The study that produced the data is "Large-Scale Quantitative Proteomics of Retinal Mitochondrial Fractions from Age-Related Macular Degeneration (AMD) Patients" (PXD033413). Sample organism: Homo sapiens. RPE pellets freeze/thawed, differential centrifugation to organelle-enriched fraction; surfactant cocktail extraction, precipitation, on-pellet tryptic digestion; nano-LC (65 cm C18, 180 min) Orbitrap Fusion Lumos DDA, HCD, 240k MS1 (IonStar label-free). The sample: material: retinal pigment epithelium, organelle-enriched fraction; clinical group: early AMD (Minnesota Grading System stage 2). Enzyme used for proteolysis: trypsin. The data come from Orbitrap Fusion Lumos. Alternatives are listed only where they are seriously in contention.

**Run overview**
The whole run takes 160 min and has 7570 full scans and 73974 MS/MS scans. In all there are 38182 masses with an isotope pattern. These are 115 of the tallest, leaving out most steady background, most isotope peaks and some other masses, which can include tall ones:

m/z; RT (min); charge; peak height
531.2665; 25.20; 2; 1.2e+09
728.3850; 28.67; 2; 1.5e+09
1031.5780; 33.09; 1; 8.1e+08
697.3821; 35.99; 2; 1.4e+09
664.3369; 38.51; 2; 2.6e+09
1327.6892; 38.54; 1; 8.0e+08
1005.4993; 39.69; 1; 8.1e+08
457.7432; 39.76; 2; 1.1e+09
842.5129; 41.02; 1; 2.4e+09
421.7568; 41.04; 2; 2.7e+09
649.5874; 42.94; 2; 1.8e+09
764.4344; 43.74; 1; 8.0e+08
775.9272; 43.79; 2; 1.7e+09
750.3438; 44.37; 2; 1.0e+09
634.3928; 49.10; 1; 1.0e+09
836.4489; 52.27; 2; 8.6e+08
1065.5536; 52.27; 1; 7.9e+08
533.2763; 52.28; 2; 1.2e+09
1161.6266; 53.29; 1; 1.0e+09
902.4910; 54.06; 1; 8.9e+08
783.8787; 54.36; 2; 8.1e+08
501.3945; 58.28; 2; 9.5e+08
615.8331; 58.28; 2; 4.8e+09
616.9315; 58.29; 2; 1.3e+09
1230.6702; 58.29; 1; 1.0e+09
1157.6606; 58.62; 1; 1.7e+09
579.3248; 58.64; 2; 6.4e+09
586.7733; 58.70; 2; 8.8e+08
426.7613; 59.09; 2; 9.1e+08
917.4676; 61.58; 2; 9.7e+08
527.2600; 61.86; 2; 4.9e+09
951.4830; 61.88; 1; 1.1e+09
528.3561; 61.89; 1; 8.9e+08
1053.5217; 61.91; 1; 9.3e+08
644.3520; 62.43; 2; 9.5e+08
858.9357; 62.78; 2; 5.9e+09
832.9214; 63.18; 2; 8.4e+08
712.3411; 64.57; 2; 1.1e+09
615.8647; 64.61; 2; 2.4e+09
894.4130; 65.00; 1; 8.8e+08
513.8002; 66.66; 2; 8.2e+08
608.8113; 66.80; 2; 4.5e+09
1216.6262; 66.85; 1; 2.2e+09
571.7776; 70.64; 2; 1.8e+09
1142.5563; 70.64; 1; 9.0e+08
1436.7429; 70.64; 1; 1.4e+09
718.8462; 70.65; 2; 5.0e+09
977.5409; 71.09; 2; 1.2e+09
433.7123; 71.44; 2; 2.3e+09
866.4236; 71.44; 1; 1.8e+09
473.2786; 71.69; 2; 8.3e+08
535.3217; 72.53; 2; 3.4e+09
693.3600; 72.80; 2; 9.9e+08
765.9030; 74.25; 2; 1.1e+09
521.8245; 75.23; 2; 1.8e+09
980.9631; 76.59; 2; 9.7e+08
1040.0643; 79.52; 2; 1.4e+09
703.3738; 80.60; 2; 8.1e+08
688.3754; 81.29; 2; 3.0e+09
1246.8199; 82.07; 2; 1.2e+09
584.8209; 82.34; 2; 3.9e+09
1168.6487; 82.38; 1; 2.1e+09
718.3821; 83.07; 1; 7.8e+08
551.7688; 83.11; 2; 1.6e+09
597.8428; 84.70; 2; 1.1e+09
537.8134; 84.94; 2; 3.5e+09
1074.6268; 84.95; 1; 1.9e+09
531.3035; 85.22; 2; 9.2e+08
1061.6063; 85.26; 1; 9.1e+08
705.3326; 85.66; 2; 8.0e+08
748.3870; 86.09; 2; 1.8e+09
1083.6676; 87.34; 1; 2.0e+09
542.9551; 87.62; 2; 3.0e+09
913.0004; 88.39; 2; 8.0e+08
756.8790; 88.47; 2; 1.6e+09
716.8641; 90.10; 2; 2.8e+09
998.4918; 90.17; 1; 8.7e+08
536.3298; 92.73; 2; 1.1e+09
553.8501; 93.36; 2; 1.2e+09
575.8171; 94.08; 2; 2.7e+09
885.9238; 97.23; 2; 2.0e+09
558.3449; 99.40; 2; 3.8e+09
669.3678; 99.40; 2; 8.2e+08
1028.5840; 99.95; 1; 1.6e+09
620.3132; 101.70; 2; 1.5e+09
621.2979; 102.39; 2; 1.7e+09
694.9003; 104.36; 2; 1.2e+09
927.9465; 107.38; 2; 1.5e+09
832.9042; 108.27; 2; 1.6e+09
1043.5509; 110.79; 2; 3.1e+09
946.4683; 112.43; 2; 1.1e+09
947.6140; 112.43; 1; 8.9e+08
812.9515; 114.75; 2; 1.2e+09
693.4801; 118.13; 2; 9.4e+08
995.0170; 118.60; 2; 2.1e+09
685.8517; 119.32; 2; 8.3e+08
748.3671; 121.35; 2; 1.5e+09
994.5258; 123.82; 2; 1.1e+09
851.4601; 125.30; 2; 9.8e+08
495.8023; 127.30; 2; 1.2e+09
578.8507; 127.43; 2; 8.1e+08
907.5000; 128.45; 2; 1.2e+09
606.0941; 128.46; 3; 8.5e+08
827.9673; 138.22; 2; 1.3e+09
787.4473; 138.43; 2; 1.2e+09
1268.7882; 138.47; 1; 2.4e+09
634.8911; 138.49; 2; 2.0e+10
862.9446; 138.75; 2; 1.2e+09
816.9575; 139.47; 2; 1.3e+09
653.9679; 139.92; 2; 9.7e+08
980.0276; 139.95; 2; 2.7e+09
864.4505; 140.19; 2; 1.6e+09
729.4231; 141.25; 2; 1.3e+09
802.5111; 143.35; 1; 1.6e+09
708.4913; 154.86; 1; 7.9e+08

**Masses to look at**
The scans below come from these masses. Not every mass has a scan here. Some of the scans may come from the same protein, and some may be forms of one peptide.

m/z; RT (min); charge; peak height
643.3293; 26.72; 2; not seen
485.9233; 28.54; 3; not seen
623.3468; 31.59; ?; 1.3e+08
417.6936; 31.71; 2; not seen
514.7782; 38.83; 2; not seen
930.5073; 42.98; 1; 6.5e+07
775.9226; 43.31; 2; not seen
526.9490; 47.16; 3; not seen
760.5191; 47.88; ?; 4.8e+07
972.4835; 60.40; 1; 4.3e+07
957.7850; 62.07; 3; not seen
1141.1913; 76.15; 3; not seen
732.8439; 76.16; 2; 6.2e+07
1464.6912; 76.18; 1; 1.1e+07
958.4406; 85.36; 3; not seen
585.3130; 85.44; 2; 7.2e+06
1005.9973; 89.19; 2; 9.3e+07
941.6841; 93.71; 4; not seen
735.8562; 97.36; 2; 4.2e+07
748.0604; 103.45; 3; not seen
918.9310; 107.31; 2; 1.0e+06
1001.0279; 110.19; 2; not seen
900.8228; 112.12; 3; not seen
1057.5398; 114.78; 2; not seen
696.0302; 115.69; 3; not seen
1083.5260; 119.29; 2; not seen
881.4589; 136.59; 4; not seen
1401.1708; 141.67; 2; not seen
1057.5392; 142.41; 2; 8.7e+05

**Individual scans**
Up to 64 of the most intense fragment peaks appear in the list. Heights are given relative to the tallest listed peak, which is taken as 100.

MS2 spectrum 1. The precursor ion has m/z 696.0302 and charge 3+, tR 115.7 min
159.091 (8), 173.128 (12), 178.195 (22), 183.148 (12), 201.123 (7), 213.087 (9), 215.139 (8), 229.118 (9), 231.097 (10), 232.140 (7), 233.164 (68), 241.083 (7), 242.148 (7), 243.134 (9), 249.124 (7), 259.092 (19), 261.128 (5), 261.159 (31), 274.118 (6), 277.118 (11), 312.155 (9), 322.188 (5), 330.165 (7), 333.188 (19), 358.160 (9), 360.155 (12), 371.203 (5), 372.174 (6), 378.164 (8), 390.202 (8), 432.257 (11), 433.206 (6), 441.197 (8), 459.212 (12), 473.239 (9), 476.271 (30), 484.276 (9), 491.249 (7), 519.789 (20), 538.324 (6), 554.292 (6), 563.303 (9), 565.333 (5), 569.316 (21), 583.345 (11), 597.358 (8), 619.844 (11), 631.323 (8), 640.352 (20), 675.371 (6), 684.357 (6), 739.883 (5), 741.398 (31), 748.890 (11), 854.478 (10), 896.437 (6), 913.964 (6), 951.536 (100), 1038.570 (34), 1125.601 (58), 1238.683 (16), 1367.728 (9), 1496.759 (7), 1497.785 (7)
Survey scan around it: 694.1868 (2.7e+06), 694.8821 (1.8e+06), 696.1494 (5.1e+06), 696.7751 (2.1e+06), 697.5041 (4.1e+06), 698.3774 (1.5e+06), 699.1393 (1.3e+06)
Ranked matches: {"LFETVEELSSPLTAHVTGR": 0.99}
Peak labels: int. TV-CO = 173.128, int. TV = 201.123, int. ET-H2O = 213.087, int. LT = 215.139, int. VE = 229.118, int. ET = 231.097, y2 = 232.140, a2 = 233.164, int. EE-H2O = 241.083, int. EL = 243.134, int. FE-CO = 249.124, int. EE = 259.092, b2 = 261.159, int. FE = 277.118, int. ETV-H2O = 312.155, int. ETV = 330.165, y3 = 333.188, int. VEE = 358.160, int. FET-H2O = 360.155, y7++ = 371.203, int. EEL = 372.174, int. FET = 378.164, b3 = 390.202, y4 = 432.257, b4-H2O = 473.239, y9++ = 476.271, b4 = 491.249, y10++ = 519.789, y11++ = 563.303, y5 = 569.316, y12++ = 619.844, y6 = 640.352, y14-H2O++ = 739.883, y7 = 741.398, y14++ = 748.890, y8 = 854.478, y9 = 951.536, y10 = 1038.570, y11 = 1125.601, y12 = 1238.683, y13 = 1367.728, y14 = 1496.759

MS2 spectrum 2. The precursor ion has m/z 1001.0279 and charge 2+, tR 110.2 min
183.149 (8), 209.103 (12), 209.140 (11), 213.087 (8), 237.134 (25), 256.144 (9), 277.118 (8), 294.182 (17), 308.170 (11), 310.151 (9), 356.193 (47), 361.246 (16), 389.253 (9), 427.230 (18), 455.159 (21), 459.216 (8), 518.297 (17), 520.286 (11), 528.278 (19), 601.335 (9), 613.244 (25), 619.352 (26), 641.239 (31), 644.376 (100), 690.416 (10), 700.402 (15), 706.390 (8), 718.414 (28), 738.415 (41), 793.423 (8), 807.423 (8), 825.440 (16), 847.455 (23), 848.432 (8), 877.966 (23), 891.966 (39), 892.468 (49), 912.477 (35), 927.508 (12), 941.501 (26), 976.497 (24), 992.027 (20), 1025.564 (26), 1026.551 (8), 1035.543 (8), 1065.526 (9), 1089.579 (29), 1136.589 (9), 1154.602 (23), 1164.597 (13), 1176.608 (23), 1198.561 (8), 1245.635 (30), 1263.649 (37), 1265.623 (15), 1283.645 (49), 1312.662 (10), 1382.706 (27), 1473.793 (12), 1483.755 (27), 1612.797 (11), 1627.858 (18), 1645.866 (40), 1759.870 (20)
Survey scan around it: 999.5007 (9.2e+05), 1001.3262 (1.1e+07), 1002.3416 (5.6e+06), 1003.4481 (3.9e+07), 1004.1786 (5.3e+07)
Ranked matches: {"KLFETVEELSSPLTAHVT": 0.99}
Peak labels: int. AH = 209.103, int. HV-CO = 209.140, int. HV = 237.134, int. FE = 277.118, int. AHV = 308.170, int. TAH = 310.151, y3 = 356.193, b3 = 389.253, y4 = 427.230, b4 = 518.297, int. PLTAH = 520.286, y5 = 528.278, b5-H2O = 601.335, int. PLTAHV = 619.352, a6 = 690.416, b6-H2O = 700.402, b6 = 718.414, y7 = 738.415, y8 = 825.440, b7 = 847.455, b16++ = 891.966, b16++ isotope = 892.468, y9 = 912.477, b17++ = 941.501, b8 = 976.497, p-H2O++ = 992.027, y10 = 1025.564, b9 = 1089.579, y11-H2O = 1136.589, y11 = 1154.602, b10 = 1176.608, b11-H2O = 1245.635, b11 = 1263.649, y12-H2O = 1265.623, y12 = 1283.645, y13 = 1382.706, b13 = 1473.793, y14 = 1483.755, y15 = 1612.797, b15-H2O = 1627.858, b15 = 1645.866, y16 = 1759.870

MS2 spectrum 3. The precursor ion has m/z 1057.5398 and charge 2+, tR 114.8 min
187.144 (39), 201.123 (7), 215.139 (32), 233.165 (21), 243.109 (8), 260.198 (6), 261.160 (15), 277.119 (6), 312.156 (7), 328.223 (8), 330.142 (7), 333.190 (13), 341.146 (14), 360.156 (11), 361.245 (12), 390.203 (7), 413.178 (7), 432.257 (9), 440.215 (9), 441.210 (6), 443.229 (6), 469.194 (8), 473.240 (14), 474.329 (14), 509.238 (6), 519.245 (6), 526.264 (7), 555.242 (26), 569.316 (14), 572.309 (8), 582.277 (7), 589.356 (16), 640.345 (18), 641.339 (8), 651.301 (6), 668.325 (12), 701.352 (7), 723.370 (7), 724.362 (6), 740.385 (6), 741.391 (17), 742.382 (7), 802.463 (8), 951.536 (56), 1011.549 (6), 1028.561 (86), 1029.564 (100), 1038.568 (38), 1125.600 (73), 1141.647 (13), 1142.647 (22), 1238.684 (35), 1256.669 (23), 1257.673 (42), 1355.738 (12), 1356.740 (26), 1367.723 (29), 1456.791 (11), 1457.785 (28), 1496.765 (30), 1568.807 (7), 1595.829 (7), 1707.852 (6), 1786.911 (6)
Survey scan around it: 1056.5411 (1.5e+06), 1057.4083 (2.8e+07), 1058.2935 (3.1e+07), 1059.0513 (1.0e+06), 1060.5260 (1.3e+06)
Compared with scan 1, the neutral mass is about 28.00 Da heavier. The peaks in common include scan 1's y6, y7, y9, y10, y11, y12, y13 and y14. Moved by the same mass: scan 1's b4 to 519.245.
Ranked matches: {"LFET(+27.99)VEELSSPLTAHVTGR": 0.90}
Peak labels: a2 = 233.165, b2 = 261.160, y3 = 333.190, b3 = 390.203, y4 = 432.257, b4 = 519.245, y5 = 569.316, y6 = 640.345, y7 = 741.391, y9 = 951.536, y10 = 1038.568, y11 = 1125.600, y12 = 1238.684, y13 = 1367.723, y14 = 1496.765, y15 = 1595.829, y16-NH3 = 1707.852

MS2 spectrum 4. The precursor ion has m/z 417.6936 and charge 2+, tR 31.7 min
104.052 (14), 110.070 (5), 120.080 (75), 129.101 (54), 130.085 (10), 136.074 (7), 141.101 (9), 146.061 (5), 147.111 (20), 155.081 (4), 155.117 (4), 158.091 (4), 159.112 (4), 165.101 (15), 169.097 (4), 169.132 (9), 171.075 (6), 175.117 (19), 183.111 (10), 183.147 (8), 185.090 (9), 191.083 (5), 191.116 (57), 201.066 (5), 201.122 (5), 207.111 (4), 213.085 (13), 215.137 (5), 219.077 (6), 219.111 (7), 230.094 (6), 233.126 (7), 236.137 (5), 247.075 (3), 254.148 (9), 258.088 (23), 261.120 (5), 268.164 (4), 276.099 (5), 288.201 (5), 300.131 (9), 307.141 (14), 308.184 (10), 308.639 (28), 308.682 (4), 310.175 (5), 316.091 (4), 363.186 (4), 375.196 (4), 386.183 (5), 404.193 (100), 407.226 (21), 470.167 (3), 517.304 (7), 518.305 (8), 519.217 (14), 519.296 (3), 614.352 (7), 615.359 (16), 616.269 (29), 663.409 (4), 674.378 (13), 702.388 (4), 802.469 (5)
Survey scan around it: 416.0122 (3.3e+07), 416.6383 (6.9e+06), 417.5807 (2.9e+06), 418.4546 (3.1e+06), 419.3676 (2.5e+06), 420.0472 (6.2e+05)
Ranked matches: {"AFPDPC(+57.02)K": 0.99}
Peak labels: immonium F = 120.080, y1-H2O = 129.101, y1-NH3 = 130.085, y1 = 147.111, int. PD-CO = 185.090, a2 = 191.116, int. PD = 213.085, b2 = 219.111, int. PC(+57.02)-CO = 230.094, int. PC(+57.02) = 258.088, y2 = 307.141, y5++ = 308.639, y3-H2O = 386.183, y3 = 404.193, int. PDPC(+57.02) = 470.167, y4 = 519.217, y5 = 616.269

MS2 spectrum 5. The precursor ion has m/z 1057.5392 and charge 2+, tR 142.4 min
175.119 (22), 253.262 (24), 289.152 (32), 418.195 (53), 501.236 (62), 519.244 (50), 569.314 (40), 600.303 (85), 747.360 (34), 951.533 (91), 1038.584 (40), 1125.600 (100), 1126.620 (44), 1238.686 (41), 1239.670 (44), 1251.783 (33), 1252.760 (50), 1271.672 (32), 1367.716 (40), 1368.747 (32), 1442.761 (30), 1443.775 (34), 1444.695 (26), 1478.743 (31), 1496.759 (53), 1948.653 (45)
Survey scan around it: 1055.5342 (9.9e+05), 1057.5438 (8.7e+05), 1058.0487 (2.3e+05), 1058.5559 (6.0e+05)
The same precursor as scan 3, but 28 min later. A modification may sit on another residue here, which would move the fragments between the two sites. Recurring here: scan 3's b4, y5, y9, y10, y11, y12, y13 and y14.
Ranked matches: {"(+27.99)-LFETVEELSSPLTAHVTGR": 0.90}
Peak labels: y1 = 175.119, b2 = 289.152, b3 = 418.195, b4-H2O = 501.236, b4 = 519.244, y5 = 569.314, b5-H2O = 600.303, b6 = 747.360, y9 = 951.533, y10 = 1038.584, y11 = 1125.600, y12 = 1238.686, y13 = 1367.716, y14-H2O = 1478.743, y14 = 1496.759

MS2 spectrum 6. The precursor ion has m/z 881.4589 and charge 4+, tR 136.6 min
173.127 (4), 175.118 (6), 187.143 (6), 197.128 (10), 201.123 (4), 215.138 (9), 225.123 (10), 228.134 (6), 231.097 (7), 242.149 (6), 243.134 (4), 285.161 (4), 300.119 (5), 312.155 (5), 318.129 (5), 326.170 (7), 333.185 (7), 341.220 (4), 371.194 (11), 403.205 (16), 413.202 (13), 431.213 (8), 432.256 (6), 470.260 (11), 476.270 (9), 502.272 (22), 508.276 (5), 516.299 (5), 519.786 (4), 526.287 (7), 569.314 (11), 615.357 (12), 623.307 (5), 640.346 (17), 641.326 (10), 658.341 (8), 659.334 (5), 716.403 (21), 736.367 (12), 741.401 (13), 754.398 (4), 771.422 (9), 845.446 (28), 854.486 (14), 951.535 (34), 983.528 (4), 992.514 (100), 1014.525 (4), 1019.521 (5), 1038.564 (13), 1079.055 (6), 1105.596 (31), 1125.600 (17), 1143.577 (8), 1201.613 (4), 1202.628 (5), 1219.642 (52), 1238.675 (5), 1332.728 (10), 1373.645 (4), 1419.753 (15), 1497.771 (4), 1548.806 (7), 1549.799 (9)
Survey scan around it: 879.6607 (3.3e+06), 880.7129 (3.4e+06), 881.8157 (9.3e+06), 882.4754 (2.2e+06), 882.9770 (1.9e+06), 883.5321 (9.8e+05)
Against scan 1, this peptide measures about 1436.74 Da heavier. Recurring here: scan 1's y7, y8, y9, y9++, y10, y10++, y11 and y12.
Ranked matches: {"(+42.01)-SIQVEHPAGGYKKLFETVEELSSPLTAHVTGR": 0.99}
Peak labels: y1 = 175.118, a2 = 215.138, b2-H2O = 225.123, b2 = 243.134, y5++ = 285.161, y3 = 333.185, int. IQV = 341.220, b3 = 371.194, y4 = 432.256, b4 = 470.260, y9++ = 476.270, y10++ = 519.786, y5 = 569.314, y6 = 640.346, y18+++ = 658.341, b6 = 736.367, y7 = 741.401, y8 = 854.486, y9 = 951.535, y10 = 1038.564, y11 = 1125.600, y12 = 1238.675, b13-H2O = 1419.753

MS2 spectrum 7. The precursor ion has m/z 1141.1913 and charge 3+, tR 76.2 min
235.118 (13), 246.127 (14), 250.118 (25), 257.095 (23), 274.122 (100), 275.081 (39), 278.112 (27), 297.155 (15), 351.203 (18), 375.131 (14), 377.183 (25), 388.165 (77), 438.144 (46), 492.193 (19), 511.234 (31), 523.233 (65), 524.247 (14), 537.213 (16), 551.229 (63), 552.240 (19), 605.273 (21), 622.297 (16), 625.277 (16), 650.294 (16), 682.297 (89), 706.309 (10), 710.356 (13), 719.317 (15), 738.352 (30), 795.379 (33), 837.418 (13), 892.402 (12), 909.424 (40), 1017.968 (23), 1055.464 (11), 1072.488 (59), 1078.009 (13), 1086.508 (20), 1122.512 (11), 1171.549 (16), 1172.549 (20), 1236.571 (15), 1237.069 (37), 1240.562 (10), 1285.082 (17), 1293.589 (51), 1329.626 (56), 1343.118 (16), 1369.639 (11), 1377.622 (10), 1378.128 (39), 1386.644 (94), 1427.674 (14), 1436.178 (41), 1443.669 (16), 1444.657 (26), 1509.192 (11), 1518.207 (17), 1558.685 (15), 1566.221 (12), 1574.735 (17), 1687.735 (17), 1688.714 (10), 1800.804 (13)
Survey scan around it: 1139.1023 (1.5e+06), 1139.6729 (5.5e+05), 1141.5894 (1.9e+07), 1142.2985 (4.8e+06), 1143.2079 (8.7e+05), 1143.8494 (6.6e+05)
Ranked matches: {"LC(+57.02)NYVSVNGATAHPHIENDGTVYNIGNC(+57.02)FGK": 0.99}
Peak labels: int. HP = 235.118, a2 = 246.127, int. NY-CO = 250.118, b2 = 274.122, int. C(+57.02)N = 275.081, int. NY = 278.112, y3 = 351.203, int. NYV = 377.183, b3 = 388.165, int. C(+57.02)NY = 438.144, y4 = 511.234, a4 = 523.233, int. C(+57.02)NYV = 537.213, b4 = 551.229, y5 = 625.277, b5 = 650.294, y6 = 682.297, b6-H2O = 719.317, y7 = 795.379, y8-NH3 = 892.402, y8 = 909.424, y18++ = 1017.968, y9-NH3 = 1055.464, y9 = 1072.488, y19++ = 1086.508, y10 = 1171.549, y21++ = 1172.549, y23++ = 1236.571, y23++ isotope = 1237.069, y24-NH3++ = 1285.082, y24++ = 1293.589, y12 = 1329.626, y25++ = 1343.118, b13-H2O = 1369.639, y26-NH3++ = 1378.128, y26++ = 1386.644, y27-NH3++ = 1427.674, y27++ = 1436.178, y13 = 1444.657, y28-NH3++ = 1509.192, y14 = 1558.685, y29-NH3++ = 1566.221, y29++ = 1574.735, y15 = 1687.735, y16 = 1800.804

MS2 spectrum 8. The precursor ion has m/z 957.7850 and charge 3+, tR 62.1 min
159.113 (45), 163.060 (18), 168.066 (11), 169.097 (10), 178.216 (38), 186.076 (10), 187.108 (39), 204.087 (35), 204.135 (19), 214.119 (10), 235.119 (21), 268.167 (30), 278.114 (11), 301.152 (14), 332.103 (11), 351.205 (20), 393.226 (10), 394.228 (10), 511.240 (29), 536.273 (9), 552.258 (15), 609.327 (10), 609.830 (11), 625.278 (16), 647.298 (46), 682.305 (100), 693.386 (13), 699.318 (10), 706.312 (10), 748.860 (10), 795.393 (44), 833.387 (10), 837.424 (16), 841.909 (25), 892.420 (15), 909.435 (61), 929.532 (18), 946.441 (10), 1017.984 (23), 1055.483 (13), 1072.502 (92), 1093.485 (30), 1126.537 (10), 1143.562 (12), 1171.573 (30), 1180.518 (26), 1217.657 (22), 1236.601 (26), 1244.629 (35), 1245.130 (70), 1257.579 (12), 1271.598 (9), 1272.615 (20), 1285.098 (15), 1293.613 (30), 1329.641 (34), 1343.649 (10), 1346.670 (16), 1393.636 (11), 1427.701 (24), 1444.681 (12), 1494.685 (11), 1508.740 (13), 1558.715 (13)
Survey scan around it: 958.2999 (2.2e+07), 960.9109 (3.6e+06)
Compared with scan 7, this peptide measures about 550.22 Da lighter. Shared peaks include scan 7's y8, y9, y10, y12, y13, y14, y18++ and y24++.
Ranked matches: {"VSVNGATAHPHIENDGTVYNIGNC(+57.02)FGK": 0.99}
Peak labels: a2 = 159.113, b2-H2O = 169.097, b2 = 187.108, y2 = 204.135, int. HP = 235.119, b3-H2O = 268.167, int. YN = 278.114, int. SVN = 301.152, int. GNC(+57.02) = 332.103, y3 = 351.205, y4 = 511.240, b11++ = 536.273, y5 = 625.278, y6 = 682.305, y7 = 795.393, b9 = 837.424, b17-H2O++ = 841.909, y8-NH3 = 892.420, y8 = 909.435, y18++ = 1017.984, y9-NH3 = 1055.483, y9 = 1072.502, y10 = 1171.573, y23++ = 1236.601, y11 = 1272.615, y24-NH3++ = 1285.098, y24++ = 1293.613, y12 = 1329.641, b14 = 1427.701, y13 = 1444.681, y14 = 1558.715

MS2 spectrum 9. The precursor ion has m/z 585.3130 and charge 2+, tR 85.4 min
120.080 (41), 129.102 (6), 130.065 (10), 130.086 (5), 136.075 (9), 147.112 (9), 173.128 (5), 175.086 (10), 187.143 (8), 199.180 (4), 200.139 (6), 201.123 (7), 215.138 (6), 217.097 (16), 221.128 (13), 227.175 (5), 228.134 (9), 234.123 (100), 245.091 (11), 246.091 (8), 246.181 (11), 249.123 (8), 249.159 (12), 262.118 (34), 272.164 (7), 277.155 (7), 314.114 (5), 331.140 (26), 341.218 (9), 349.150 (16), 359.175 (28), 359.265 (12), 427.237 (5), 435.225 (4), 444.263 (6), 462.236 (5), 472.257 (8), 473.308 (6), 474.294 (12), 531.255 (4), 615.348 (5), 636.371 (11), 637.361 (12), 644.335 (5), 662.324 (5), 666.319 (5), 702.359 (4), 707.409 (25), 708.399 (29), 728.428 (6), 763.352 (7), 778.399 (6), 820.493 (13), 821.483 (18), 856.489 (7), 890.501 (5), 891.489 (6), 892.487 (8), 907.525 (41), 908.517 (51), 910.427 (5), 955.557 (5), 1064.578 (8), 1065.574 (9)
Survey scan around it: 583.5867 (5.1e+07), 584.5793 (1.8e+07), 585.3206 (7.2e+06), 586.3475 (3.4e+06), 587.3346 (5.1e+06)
Ranked matches: {"NFSIAYN(+0.98)IVK": 0.98}
Peak labels: immonium F = 120.080, y1-H2O = 129.102, y1-NH3 = 130.086, immonium Y = 136.075, y1 = 147.112, int. SI-CO = 173.128, int. SI = 201.123, a2 = 234.123, b2-NH3 = 245.091, y2 = 246.181, b2 = 262.118, int. SIA = 272.164, b3-H2O = 331.140, b3 = 349.150, y3 = 359.265, int. SIAY = 435.225, b4 = 462.236, y4 = 474.294, y5 = 637.361, y6 = 708.399, y7 = 821.483, y8-H2O = 890.501, y8-NH3 = 891.489, y8 = 908.517

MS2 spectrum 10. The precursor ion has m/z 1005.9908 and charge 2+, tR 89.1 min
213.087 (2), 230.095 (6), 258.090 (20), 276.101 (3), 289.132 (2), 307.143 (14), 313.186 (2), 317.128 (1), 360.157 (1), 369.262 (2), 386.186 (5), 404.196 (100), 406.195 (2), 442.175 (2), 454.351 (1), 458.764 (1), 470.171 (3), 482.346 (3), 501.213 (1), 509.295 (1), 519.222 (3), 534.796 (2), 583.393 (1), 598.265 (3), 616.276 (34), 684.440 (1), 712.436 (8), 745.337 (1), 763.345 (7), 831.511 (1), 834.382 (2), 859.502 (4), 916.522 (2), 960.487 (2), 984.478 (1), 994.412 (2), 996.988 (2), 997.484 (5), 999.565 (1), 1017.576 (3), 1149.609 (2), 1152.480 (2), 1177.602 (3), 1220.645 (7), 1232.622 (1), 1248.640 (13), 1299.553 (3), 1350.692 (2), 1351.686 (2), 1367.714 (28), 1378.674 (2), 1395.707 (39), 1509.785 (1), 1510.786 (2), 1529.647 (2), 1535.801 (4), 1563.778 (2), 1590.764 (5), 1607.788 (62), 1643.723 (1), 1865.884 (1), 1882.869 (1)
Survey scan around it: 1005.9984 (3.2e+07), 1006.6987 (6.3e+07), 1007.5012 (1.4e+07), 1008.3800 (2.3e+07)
Relative to scan 4, the neutral mass is about 1176.59 Da heavier. Recurring here: that scan's y2, y3, y4 and y5. Shifted by that mass: scan 4's b2 to 1395.707 (b12 here).
Ranked matches: {"RIVITEFGTC(+57.02)AFPDPC(+57.02)K": 0.99}
Peak labels: int. PD = 213.087, int. PC(+57.02)-CO = 230.095, int. PC(+57.02) = 258.090, y2-H2O = 289.132, y2 = 307.143, int. FPD = 360.157, b3 = 369.262, y3-H2O = 386.186, y3 = 404.196, a4 = 454.351, b8++ = 458.764, int. PDPC(+57.02) = 470.171, b4 = 482.346, y4-H2O = 501.213, b9++ = 509.295, y4 = 519.222, b5 = 583.393, y5-H2O = 598.265, y5 = 616.276, a6 = 684.440, b6 = 712.436, y6-H2O = 745.337, y6 = 763.345, a7 = 831.511, y7 = 834.382, b7 = 859.502, b8 = 916.522, y8 = 994.412, p-H2O++ = 996.988, p-NH3++ = 997.484, b9-H2O = 999.565, b9 = 1017.576, a10 = 1149.609, y10 = 1152.480, b10 = 1177.602, a11 = 1220.645, b11 = 1248.640, y11 = 1299.553, a12 = 1367.714, b12-NH3 = 1378.674, b12 = 1395.707, y13 = 1529.647, b14-NH3 = 1590.764, b14 = 1607.788

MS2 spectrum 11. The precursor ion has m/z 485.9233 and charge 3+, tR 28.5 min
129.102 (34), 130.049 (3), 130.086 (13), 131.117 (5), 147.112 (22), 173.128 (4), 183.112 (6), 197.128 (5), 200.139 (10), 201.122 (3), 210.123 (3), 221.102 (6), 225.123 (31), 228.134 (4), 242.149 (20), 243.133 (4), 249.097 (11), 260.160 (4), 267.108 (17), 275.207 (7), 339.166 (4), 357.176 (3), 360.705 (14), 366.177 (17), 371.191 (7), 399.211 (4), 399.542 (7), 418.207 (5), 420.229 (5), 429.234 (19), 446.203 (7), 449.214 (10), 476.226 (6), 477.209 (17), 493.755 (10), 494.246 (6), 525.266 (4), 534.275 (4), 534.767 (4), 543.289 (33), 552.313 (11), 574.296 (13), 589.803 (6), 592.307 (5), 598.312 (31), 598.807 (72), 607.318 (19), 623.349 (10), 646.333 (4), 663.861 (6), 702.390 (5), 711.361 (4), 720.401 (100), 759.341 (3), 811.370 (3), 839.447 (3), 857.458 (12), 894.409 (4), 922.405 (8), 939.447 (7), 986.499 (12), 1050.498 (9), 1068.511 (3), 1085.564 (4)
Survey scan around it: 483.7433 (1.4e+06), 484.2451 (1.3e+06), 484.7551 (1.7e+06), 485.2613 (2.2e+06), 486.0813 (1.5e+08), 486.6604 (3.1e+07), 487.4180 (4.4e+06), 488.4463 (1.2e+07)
Ranked matches: {"(+42.01)-SIQVEHPAGGYKK": 0.99}
Peak labels: y1-H2O = 129.102, b1 = 130.049, y1-NH3 = 130.086, y1 = 147.112, int. QV-CO = 200.139, b2-H2O = 225.123, int. QV = 228.134, int. IQ = 242.149, b2 = 243.133, int. EH-H2O = 249.097, int. EH = 267.108, y2 = 275.207, int. QVE-H2O = 339.166, int. QVE = 357.176, y7++ = 360.705, int. VEH = 366.177, b3 = 371.191, y8++ = 429.234, int. PAGGY = 446.203, y9++ = 493.755, y10++ = 543.289, y5 = 552.313, int. PAGGYK = 574.296, y11-H2O++ = 598.312, y11-NH3++ = 598.807, y11++ = 607.318, y6 = 623.349, y12++ = 663.861, y7 = 720.401, y8 = 857.458, y9 = 986.499, y10 = 1085.564

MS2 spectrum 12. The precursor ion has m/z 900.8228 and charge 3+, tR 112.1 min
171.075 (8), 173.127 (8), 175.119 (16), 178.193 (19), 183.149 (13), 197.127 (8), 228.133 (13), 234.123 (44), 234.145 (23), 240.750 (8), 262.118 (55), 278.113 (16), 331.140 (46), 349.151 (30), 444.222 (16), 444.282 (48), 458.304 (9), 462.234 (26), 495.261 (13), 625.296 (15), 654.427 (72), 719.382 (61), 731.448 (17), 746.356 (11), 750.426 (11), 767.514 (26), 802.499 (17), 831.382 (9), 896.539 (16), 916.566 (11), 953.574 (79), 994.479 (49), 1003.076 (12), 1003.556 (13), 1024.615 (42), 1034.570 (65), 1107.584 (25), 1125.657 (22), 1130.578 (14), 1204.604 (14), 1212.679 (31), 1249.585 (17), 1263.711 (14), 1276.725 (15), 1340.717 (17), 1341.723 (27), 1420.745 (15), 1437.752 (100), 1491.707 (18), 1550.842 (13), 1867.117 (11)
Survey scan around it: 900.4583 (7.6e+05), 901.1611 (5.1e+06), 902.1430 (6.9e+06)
Against scan 9, this peptide measures about 1530.84 Da heavier. Shared peaks include scan 9's b2, b3 and b4.
Ranked matches: {"NFSIAYNIVKIPPLQADKEDPISK": 0.90}
Peak labels: int. NI = 228.133, a2 = 234.123, y2 = 234.145, b2 = 262.118, int. YN = 278.113, b3-H2O = 331.140, b3 = 349.151, b4-H2O = 444.222, y4 = 444.282, b4 = 462.234, y13++ = 719.382, y18++ = 1003.076, y10 = 1130.578, b11 = 1263.711, y12 = 1340.717, y13-NH3 = 1420.745, y13 = 1437.752, y14 = 1550.842

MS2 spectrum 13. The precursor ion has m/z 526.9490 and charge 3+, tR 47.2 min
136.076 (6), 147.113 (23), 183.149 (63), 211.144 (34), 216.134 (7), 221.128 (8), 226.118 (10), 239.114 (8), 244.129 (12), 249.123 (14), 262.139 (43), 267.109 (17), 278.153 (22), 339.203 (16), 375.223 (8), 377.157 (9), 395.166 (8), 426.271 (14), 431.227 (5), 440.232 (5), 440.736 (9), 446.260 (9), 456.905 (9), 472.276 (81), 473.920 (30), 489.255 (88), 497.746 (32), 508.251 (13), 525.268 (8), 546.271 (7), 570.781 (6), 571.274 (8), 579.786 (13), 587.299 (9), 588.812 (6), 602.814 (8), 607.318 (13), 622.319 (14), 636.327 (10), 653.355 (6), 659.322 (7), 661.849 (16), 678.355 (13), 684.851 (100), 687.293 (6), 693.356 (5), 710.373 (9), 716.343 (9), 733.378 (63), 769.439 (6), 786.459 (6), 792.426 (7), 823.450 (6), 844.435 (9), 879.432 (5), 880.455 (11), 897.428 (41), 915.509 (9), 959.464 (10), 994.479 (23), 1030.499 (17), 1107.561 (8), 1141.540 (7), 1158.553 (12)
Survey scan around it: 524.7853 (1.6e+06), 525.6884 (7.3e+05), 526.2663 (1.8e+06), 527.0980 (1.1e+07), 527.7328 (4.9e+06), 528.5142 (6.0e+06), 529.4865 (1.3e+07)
Ranked matches: {"IPPLQADKEDPIS(+27.99)K": 0.90}
Peak labels: y1 = 147.113, a2 = 183.149, b2 = 211.144, y2-H2O = 244.129, y2 = 262.139, int. PLQ = 339.203, y3 = 375.223, y12+++ = 456.905, y4 = 472.276, y13+++ = 489.255, int. PLQAD = 525.268, y10-H2O++ = 570.781, y10-NH3++ = 571.274, y10++ = 579.786, y5 = 587.299, b11++ = 602.814, int. PPLQAD = 622.319, y11++ = 636.327, int. PLQADK = 653.355, y12++ = 684.851, y6 = 716.343, y13++ = 733.378, y7 = 844.435, y8 = 959.464, y9 = 1030.499, b10 = 1107.561, y10-NH3 = 1141.540, y10 = 1158.553

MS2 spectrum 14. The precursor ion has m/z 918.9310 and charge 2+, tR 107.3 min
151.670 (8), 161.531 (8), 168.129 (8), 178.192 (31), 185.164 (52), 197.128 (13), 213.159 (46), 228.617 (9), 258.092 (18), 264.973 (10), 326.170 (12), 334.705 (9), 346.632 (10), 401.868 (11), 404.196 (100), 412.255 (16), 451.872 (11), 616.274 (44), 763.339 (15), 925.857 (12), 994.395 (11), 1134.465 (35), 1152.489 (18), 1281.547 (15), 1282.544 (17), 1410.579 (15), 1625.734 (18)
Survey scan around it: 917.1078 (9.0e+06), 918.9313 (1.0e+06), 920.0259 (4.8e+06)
Compared with scan 10, the neutral mass is about 174.12 Da lighter. The peaks in common include scan 10's y3, y5 and y6.
Ranked matches: {"IVITEFGT(-18.01)C(+57.02)AFPDPC(+57.02)K": 0.85}
Peak labels: a2 = 185.164, b2 = 213.159, int. PC(+57.02) = 258.092, y3 = 404.196, y5 = 616.274, y6 = 763.339, y10 = 1134.465, y11 = 1281.547, y11 isotope = 1282.544, y12 = 1410.579

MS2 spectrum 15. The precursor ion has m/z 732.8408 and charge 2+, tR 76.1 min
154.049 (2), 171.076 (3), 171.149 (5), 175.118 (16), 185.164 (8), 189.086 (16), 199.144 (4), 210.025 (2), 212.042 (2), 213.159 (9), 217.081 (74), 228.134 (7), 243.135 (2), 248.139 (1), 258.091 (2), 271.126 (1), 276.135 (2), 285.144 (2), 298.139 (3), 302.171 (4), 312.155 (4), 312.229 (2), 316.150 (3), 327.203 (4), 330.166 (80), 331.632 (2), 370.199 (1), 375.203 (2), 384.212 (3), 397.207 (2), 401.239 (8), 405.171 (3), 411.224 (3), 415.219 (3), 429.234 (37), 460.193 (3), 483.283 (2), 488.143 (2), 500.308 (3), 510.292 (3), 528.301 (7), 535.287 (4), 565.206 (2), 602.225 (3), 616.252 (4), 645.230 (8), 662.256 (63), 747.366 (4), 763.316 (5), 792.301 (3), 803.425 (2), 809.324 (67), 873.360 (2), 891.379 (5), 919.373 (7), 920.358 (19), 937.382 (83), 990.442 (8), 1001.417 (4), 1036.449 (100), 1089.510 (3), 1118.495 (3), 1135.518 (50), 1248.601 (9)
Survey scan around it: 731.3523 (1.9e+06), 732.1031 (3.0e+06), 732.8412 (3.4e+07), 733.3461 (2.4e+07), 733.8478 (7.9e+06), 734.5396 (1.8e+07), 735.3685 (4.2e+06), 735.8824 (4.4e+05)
Ranked matches: {"SEIVVQFPC(+57.02)S(+27.99)DR": 0.90}
Peak labels: int. VV-CO = 171.149, y1 = 175.118, int. IV-CO = 185.164, a2 = 189.086, int. VV = 199.144, int. IV = 213.159, b2 = 217.081, int. VQ = 228.134, int. EI = 243.135, int. QF-CO = 248.139, int. PC(+57.02) = 258.091, int. QF = 276.135, a3 = 302.171, b3-H2O = 312.155, int. IVV = 312.229, int. VVQ = 327.203, b3 = 330.166, int. VQF = 375.203, a4 = 401.239, y3 = 405.171, b4-H2O = 411.224, b4 = 429.234, y7-H2O++ = 460.193, int. PC(+57.02)S(+27.99)D = 488.143, a5 = 500.308, b5-H2O = 510.292, b5 = 528.301, y4 = 565.206, y5-NH3 = 645.230, y5 = 662.256, y6-NH3 = 792.301, b7 = 803.425, y6 = 809.324, y7-H2O = 919.373, y7-NH3 = 920.358, y7 = 937.382, y8 = 1036.449, y9-NH3 = 1118.495, y9 = 1135.518, y10 = 1248.601

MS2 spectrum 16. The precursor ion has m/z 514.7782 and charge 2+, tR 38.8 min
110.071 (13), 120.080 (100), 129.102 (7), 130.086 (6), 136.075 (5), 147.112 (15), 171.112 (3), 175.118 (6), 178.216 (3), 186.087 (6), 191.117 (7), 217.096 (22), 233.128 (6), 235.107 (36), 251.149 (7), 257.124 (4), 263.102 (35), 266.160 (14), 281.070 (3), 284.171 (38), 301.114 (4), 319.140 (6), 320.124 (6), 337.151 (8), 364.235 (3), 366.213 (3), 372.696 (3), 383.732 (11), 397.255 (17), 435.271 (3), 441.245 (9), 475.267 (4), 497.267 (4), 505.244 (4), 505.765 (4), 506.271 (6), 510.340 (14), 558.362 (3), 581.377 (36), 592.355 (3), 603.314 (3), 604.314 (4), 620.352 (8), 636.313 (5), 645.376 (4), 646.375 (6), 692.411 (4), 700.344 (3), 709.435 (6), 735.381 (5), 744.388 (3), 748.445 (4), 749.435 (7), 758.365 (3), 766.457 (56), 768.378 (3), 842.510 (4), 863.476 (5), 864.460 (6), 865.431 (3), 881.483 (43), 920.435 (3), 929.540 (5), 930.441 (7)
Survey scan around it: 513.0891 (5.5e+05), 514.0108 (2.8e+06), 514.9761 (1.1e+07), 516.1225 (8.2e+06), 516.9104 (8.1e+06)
Ranked matches: {"FDGQALLHK": 0.99}
Peak labels: immonium H = 110.071, immonium F = 120.080, y1-H2O = 129.102, y1-NH3 = 130.086, y1 = 147.112, int. GQ = 186.087, a2 = 235.107, int. LH = 251.149, int. GQA = 257.124, b2 = 263.102, y2-H2O = 266.160, y2 = 284.171, int. DGQ = 301.114, b3 = 320.124, int. LLH = 364.235, y7++ = 383.732, y3 = 397.255, int. ALLH = 435.271, y8++ = 441.245, p-NH3++ = 506.271, y4 = 510.340, y5 = 581.377, y6-NH3 = 692.411, y6 = 709.435, y7-NH3 = 749.435, y7 = 766.457, y8-H2O = 863.476, y8-NH3 = 864.460, y8 = 881.483

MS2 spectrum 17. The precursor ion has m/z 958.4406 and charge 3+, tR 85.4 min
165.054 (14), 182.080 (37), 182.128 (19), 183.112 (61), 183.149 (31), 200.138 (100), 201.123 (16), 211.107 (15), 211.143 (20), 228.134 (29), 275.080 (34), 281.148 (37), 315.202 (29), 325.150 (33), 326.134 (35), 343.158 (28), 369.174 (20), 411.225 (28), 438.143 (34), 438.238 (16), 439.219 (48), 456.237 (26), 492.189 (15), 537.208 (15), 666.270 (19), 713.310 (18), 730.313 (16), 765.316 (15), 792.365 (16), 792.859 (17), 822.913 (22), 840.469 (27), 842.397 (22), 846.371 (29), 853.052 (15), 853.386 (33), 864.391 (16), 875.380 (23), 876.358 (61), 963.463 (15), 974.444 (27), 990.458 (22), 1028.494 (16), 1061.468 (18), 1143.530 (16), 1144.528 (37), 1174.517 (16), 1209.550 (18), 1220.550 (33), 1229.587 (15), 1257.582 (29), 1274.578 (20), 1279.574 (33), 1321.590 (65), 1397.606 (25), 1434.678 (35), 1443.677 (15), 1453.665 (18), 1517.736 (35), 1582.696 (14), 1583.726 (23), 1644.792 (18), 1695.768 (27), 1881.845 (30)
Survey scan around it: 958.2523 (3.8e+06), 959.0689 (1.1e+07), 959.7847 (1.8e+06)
Ranked matches: {"QVDLC(+57.02)NYVSVNGATAHPHIENDGTVY": 0.90}
Peak labels: y1 = 182.080, int. TV-H2O = 183.112, a2 = 200.138, int. TV = 201.123, b2-NH3 = 211.107, b2 = 228.134, int. C(+57.02)N = 275.080, y2 = 281.148, b3-H2O = 325.150, b3-NH3 = 326.134, b3 = 343.158, int. C(+57.02)NY = 438.143, b4-H2O = 438.238, y4 = 439.219, b4 = 456.237, int. C(+57.02)NYV = 537.208, b6 = 730.313, b7-H2O = 875.380, b7-NH3 = 876.358, b8-H2O = 974.444, b9-H2O = 1061.468, y10 = 1144.528, y22++ = 1209.550, y23-NH3++ = 1257.582, b11-H2O = 1274.578, y13 = 1453.665, y16 = 1695.768, y18 = 1881.845

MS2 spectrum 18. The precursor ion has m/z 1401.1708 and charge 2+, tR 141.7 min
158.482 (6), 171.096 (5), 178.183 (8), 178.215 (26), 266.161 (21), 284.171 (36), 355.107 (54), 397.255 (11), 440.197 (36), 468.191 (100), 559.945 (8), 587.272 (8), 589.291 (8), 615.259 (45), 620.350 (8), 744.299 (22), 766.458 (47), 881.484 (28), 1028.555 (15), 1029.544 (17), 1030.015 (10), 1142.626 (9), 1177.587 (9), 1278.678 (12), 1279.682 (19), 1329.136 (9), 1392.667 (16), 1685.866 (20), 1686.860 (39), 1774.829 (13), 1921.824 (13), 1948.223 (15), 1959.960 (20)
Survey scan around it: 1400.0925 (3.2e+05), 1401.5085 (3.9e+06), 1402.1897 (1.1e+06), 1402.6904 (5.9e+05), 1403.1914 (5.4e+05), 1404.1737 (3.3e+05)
Ranked matches: {"C(+39.99)GPGLFEVGSEPFYHLFDGQALLHK": 0.35}
Peak labels: y2-H2O = 266.161, y2 = 284.171, b4 = 355.107, y3 = 397.255, a5 = 440.197, b5 = 468.191, b6 = 615.259, b7 = 744.299, y7 = 766.458, y8 = 881.484, y9 = 1028.555, p-NH3++ = 1392.667, y14 = 1685.866, y14 isotope = 1686.860

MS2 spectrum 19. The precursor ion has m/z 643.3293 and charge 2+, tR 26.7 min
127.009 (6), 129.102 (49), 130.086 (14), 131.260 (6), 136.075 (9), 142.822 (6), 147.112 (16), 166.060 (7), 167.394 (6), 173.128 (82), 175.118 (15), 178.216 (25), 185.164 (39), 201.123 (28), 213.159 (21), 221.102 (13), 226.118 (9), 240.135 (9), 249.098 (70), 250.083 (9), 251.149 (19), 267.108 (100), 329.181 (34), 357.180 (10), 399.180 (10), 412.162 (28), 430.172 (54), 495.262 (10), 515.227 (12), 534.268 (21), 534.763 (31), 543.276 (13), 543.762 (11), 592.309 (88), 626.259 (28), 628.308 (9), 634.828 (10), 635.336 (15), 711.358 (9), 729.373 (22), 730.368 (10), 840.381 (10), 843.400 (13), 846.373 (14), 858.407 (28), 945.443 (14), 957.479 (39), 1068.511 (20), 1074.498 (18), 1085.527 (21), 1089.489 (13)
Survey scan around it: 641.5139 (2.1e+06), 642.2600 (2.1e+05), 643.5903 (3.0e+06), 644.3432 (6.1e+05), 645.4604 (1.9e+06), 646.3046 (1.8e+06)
Ranked matches: {"SIQVEHPAGGYK": 0.99}
Peak labels: y1-H2O = 129.102, y1-NH3 = 130.086, immonium Y = 136.075, y1 = 147.112, a2 = 173.128, b2 = 201.123, int. PAG = 226.118, int. EH-H2O = 249.098, int. EH = 267.108, b3 = 329.181, y5 = 495.262, y10-H2O++ = 534.268, y10-NH3++ = 534.763, y10++ = 543.276, y6 = 592.309, y7 = 729.373, y8 = 858.407, y9 = 957.479, y10-NH3 = 1068.511, y10 = 1085.527

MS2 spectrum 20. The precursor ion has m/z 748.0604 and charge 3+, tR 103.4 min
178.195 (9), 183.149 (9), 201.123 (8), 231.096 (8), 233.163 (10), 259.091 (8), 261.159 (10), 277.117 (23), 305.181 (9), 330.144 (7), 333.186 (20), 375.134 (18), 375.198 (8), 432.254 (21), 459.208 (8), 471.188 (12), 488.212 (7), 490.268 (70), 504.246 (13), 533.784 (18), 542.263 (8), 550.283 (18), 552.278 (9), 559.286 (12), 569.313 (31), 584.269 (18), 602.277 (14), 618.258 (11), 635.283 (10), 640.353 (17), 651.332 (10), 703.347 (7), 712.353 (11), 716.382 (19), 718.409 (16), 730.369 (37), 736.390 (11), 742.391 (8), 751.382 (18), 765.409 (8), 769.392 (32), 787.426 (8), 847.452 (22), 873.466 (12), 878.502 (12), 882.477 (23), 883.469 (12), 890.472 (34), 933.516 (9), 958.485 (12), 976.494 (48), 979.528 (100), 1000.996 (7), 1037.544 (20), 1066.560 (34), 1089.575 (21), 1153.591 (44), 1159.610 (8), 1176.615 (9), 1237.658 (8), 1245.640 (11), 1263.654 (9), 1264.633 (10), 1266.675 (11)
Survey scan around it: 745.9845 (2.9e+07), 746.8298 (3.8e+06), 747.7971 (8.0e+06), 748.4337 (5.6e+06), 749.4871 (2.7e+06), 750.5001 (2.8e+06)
Relative to scan 3, the neutral mass is about 128.09 Da heavier. Recurring here: that scan's y3, y4, y5 and y6.
Ranked matches: {"KLFETVEELSSPLT(+27.99)AHVTGR": 0.90}
Peak labels: int. TV = 201.123, int. ET = 231.096, int. LF-CO = 233.163, int. EE = 259.091, int. LF = 261.159, int. FE = 277.117, y3 = 333.186, y4 = 432.254, int. ETVE = 459.208, y9++ = 490.268, y10++ = 533.784, y5 = 569.313, y6 = 640.353, b6 = 718.409, y7-H2O = 751.382, y7 = 769.392, b7 = 847.452, y8 = 882.477, b8-H2O = 958.485, b8 = 976.494, y9 = 979.528, y18++ = 1000.996, y10 = 1066.560, b9 = 1089.575, y11 = 1153.591, b10 = 1176.615, b11-H2O = 1245.640, y12 = 1266.675

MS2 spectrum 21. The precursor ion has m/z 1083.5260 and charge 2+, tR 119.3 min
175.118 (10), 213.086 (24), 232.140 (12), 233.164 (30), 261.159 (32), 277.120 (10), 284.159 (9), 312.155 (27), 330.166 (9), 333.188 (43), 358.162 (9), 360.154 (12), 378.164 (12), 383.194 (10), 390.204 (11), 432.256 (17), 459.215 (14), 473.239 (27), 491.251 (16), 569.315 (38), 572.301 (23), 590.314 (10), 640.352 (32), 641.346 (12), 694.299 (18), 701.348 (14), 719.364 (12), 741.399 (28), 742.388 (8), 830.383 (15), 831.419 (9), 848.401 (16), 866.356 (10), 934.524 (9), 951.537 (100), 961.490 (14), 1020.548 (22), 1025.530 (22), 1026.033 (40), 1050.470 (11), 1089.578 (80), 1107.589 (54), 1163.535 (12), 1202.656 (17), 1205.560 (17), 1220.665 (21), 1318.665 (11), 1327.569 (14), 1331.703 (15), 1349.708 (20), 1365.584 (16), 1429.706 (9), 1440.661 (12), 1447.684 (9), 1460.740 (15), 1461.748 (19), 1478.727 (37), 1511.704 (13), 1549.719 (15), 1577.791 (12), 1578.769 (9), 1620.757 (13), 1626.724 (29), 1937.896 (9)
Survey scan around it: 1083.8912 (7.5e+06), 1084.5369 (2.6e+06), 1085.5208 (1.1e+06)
Relative to scan 1, this peptide measures about 79.97 Da heavier. The peaks in common include scan 1's b4, y2, y3, y4, y5, y6, y7 and y9. Moved by the same mass: that scan's y11 to 1205.560, y12 to 1318.665, y13 to 1447.684.
Ranked matches: {"LFETVEELSS(+79.97)PLTAHVTGR": 0.99}
Peak labels: y1 = 175.118, y2 = 232.140, a2 = 233.164, b2 = 261.159, int. FE = 277.120, int. ETV-H2O = 312.155, int. ETV = 330.166, y3 = 333.188, int. VEE = 358.162, int. FET-H2O = 360.154, int. FET = 378.164, b3 = 390.204, y4 = 432.256, b4-H2O = 473.239, b4 = 491.251, y5 = 569.315, b5-H2O = 572.301, b5 = 590.314, y6 = 640.352, b6-H2O = 701.348, b6 = 719.364, y7 = 741.399, b7-H2O = 830.383, b7 = 848.401, y9-NH3 = 934.524, y9 = 951.537, b8 = 961.490, y10-H3PO4 = 1020.548, y11-H3PO4 = 1107.589, y11 = 1205.560, y12-H3PO4 = 1220.665, y12 = 1318.665, y13-H3PO4 = 1349.708, y13-H2O = 1429.706, y13 = 1447.684

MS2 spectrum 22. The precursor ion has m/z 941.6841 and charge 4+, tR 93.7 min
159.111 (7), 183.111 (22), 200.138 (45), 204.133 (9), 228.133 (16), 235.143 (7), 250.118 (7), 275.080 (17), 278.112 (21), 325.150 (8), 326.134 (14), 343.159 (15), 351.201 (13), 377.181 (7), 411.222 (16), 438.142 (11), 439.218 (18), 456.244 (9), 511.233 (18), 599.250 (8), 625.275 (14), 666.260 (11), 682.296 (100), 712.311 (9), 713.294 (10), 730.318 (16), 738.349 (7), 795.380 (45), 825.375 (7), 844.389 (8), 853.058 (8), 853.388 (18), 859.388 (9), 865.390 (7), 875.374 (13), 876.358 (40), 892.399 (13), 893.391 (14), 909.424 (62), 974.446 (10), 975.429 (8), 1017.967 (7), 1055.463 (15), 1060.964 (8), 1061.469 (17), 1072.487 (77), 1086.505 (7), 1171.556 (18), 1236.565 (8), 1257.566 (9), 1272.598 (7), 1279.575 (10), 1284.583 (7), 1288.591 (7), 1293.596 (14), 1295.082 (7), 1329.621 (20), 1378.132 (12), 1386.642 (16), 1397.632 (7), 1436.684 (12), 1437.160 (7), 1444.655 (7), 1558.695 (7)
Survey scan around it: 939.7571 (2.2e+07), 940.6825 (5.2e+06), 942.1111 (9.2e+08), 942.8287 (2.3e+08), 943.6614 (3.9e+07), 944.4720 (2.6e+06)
Compared with scan 7, this peptide measures about 342.16 Da heavier. Recurring here: scan 7's y12, y13, y14, y18++, y19++, y23++, y24++ and y26++. Moved by the same mass: that scan's b3 to 730.318 (b6 here), b4 to 893.391 (b7 here).
Ranked matches: {"QVDLC(+57.02)NYVSVNGATAHPHIENDGTVYNIGNC(+57.02)FGK": 0.99}
Peak labels: a2 = 200.138, y2 = 204.133, b2 = 228.133, int. NY-CO = 250.118, int. C(+57.02)N = 275.080, int. NY = 278.112, b3-H2O = 325.150, b3-NH3 = 326.134, b3 = 343.159, y3 = 351.201, int. NYV = 377.181, int. C(+57.02)NY = 438.142, b4-NH3 = 439.218, b4 = 456.244, y4 = 511.233, b5-NH3 = 599.250, y5 = 625.275, y6 = 682.296, b6-H2O = 712.311, b6-NH3 = 713.294, b6 = 730.318, y7 = 795.380, b16++ = 865.390, b7-H2O = 875.374, b7-NH3 = 876.358, y8-NH3 = 892.399, b7 = 893.391, y8 = 909.424, b8-H2O = 974.446, b8-NH3 = 975.429, y18++ = 1017.967, y9-NH3 = 1055.463, b9-H2O = 1061.469, y9 = 1072.487, y19++ = 1086.505, y10 = 1171.556, y23++ = 1236.565, y11 = 1272.598, y24-H2O++ = 1284.583, b24-NH3++ = 1288.591, y24++ = 1293.596, y12 = 1329.621, y26-NH3++ = 1378.132, y26++ = 1386.642, y13 = 1444.655, y14 = 1558.695

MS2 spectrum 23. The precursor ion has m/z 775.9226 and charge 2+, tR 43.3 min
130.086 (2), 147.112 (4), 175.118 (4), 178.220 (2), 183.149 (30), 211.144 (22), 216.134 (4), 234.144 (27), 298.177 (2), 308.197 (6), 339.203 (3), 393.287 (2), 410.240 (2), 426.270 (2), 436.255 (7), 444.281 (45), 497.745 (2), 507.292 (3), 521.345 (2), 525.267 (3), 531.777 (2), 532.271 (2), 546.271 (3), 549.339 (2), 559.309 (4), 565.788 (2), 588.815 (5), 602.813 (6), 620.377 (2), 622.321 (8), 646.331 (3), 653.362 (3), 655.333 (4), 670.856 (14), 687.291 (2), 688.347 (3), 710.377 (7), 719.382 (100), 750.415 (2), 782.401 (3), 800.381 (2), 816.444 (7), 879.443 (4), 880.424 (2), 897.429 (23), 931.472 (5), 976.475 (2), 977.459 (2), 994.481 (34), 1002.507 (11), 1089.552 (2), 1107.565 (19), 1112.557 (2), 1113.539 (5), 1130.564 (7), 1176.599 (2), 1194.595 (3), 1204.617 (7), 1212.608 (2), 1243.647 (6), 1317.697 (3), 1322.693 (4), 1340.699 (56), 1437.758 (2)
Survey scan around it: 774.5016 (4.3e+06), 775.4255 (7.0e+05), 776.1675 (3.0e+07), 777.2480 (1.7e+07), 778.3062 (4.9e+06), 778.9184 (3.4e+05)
Against scan 13, this peptide measures about 27.99 Da lighter. The peaks in common include scan 13's b2, b10, b11++ and y1. Moved by the same mass: that scan's y2 to 234.144, y4 to 444.281, y5 to 559.309, y6 to 688.347, y7 to 816.444.
Ranked matches: {"IPPLQADKEDPISK": 0.99}
Peak labels: y1-NH3 = 130.086, y1 = 147.112, a2 = 183.149, b2 = 211.144, y2-H2O = 216.134, y2 = 234.144, int. PIS = 298.177, b3 = 308.197, int. PLQ = 339.203, int. PLQA = 410.240, y4-H2O = 426.270, int. PPLQ = 436.255, y4 = 444.281, int. PPLQA = 507.292, a5 = 521.345, int. PLQAD = 525.267, b5 = 549.339, y5 = 559.309, y10++ = 565.788, b11++ = 602.813, b6 = 620.377, int. PPLQAD = 622.321, int. PLQADK = 653.362, y12++ = 670.856, y6 = 688.347, y13-H2O++ = 710.377, y13++ = 719.382, y7 = 816.444, y8 = 931.472, y9 = 1002.507, b10-H2O = 1089.552, b10 = 1107.565, y10-H2O = 1112.557, y10-NH3 = 1113.539, y10 = 1130.564, b11 = 1204.617, y11 = 1243.647, b12 = 1317.697, y12-H2O = 1322.693, y12 = 1340.699, y13 = 1437.758

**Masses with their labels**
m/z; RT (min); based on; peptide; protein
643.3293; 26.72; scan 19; SIQVEHPAGGYK; RPE65
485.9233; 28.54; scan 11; (+42.01)-SIQVEHPAGGYKK; RPE65
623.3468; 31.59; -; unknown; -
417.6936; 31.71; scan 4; AFPDPC(+57.02)K; RPE65
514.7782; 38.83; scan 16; FDGQALLHK; RPE65
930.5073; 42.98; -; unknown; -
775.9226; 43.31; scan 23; IPPLQADKEDPISK; RPE65
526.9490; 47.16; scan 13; IPPLQADKEDPIS(+27.99)K; RPE65
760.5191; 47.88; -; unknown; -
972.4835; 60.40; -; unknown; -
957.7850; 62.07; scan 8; VSVNGATAHPHIENDGTVYNIGNC(+57.02)FGK; RPE65
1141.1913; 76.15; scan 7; LC(+57.02)NYVSVNGATAHPHIENDGTVYNIGNC(+57.02)FGK; RPE65
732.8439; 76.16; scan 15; SEIVVQFPC(+57.02)S(+27.99)DR; RPE65
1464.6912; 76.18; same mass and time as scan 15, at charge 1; SEIVVQFPC(+57.02)S(+27.99)DR; RPE65
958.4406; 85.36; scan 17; QVDLC(+57.02)NYVSVNGATAHPHIENDGTVY; RPE65
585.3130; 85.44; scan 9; NFSIAYN(+0.98)IVK; RPE65
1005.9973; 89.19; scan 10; RIVITEFGTC(+57.02)AFPDPC(+57.02)K; RPE65
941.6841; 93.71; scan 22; QVDLC(+57.02)NYVSVNGATAHPHIENDGTVYNIGNC(+57.02)FGK; RPE65
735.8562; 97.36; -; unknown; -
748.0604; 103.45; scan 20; KLFETVEELSSPLT(+27.99)AHVTGR; RPE65
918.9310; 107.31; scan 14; IVITEFGT(-18.01)C(+57.02)AFPDPC(+57.02)K; RPE65
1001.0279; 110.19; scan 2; KLFETVEELSSPLTAHVT; RPE65
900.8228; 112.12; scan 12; NFSIAYNIVKIPPLQADKEDPISK; RPE65
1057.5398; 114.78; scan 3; LFET(+27.99)VEELSSPLTAHVTGR; RPE65
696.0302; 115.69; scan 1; LFETVEELSSPLTAHVTGR; RPE65
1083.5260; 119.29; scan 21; LFETVEELSS(+79.97)PLTAHVTGR; RPE65
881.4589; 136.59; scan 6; (+42.01)-SIQVEHPAGGYKKLFETVEELSSPLTAHVTGR; RPE65
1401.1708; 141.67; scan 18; C(+39.99)GPGLFEVGSEPFYHLFDGQALLHK (only a guess); RPE65, if the peptide is right
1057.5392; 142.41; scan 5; (+27.99)-LFETVEELSSPLTAHVTGR; RPE65

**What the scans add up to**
- Scans 1, 2, 3, 4, 5, 6, 7, 8, 9, 10, 11, 12, 13, 14, 15, 16, 17, 19, 20, 21, 22 and 23: 18 peptides of Retinoid isomerohydrolase (RPE65, Q16518). These scans cover residues 2-33, 61-69, 97-113 and 165-234 of its 533 residues. Scan 18 may belong here too.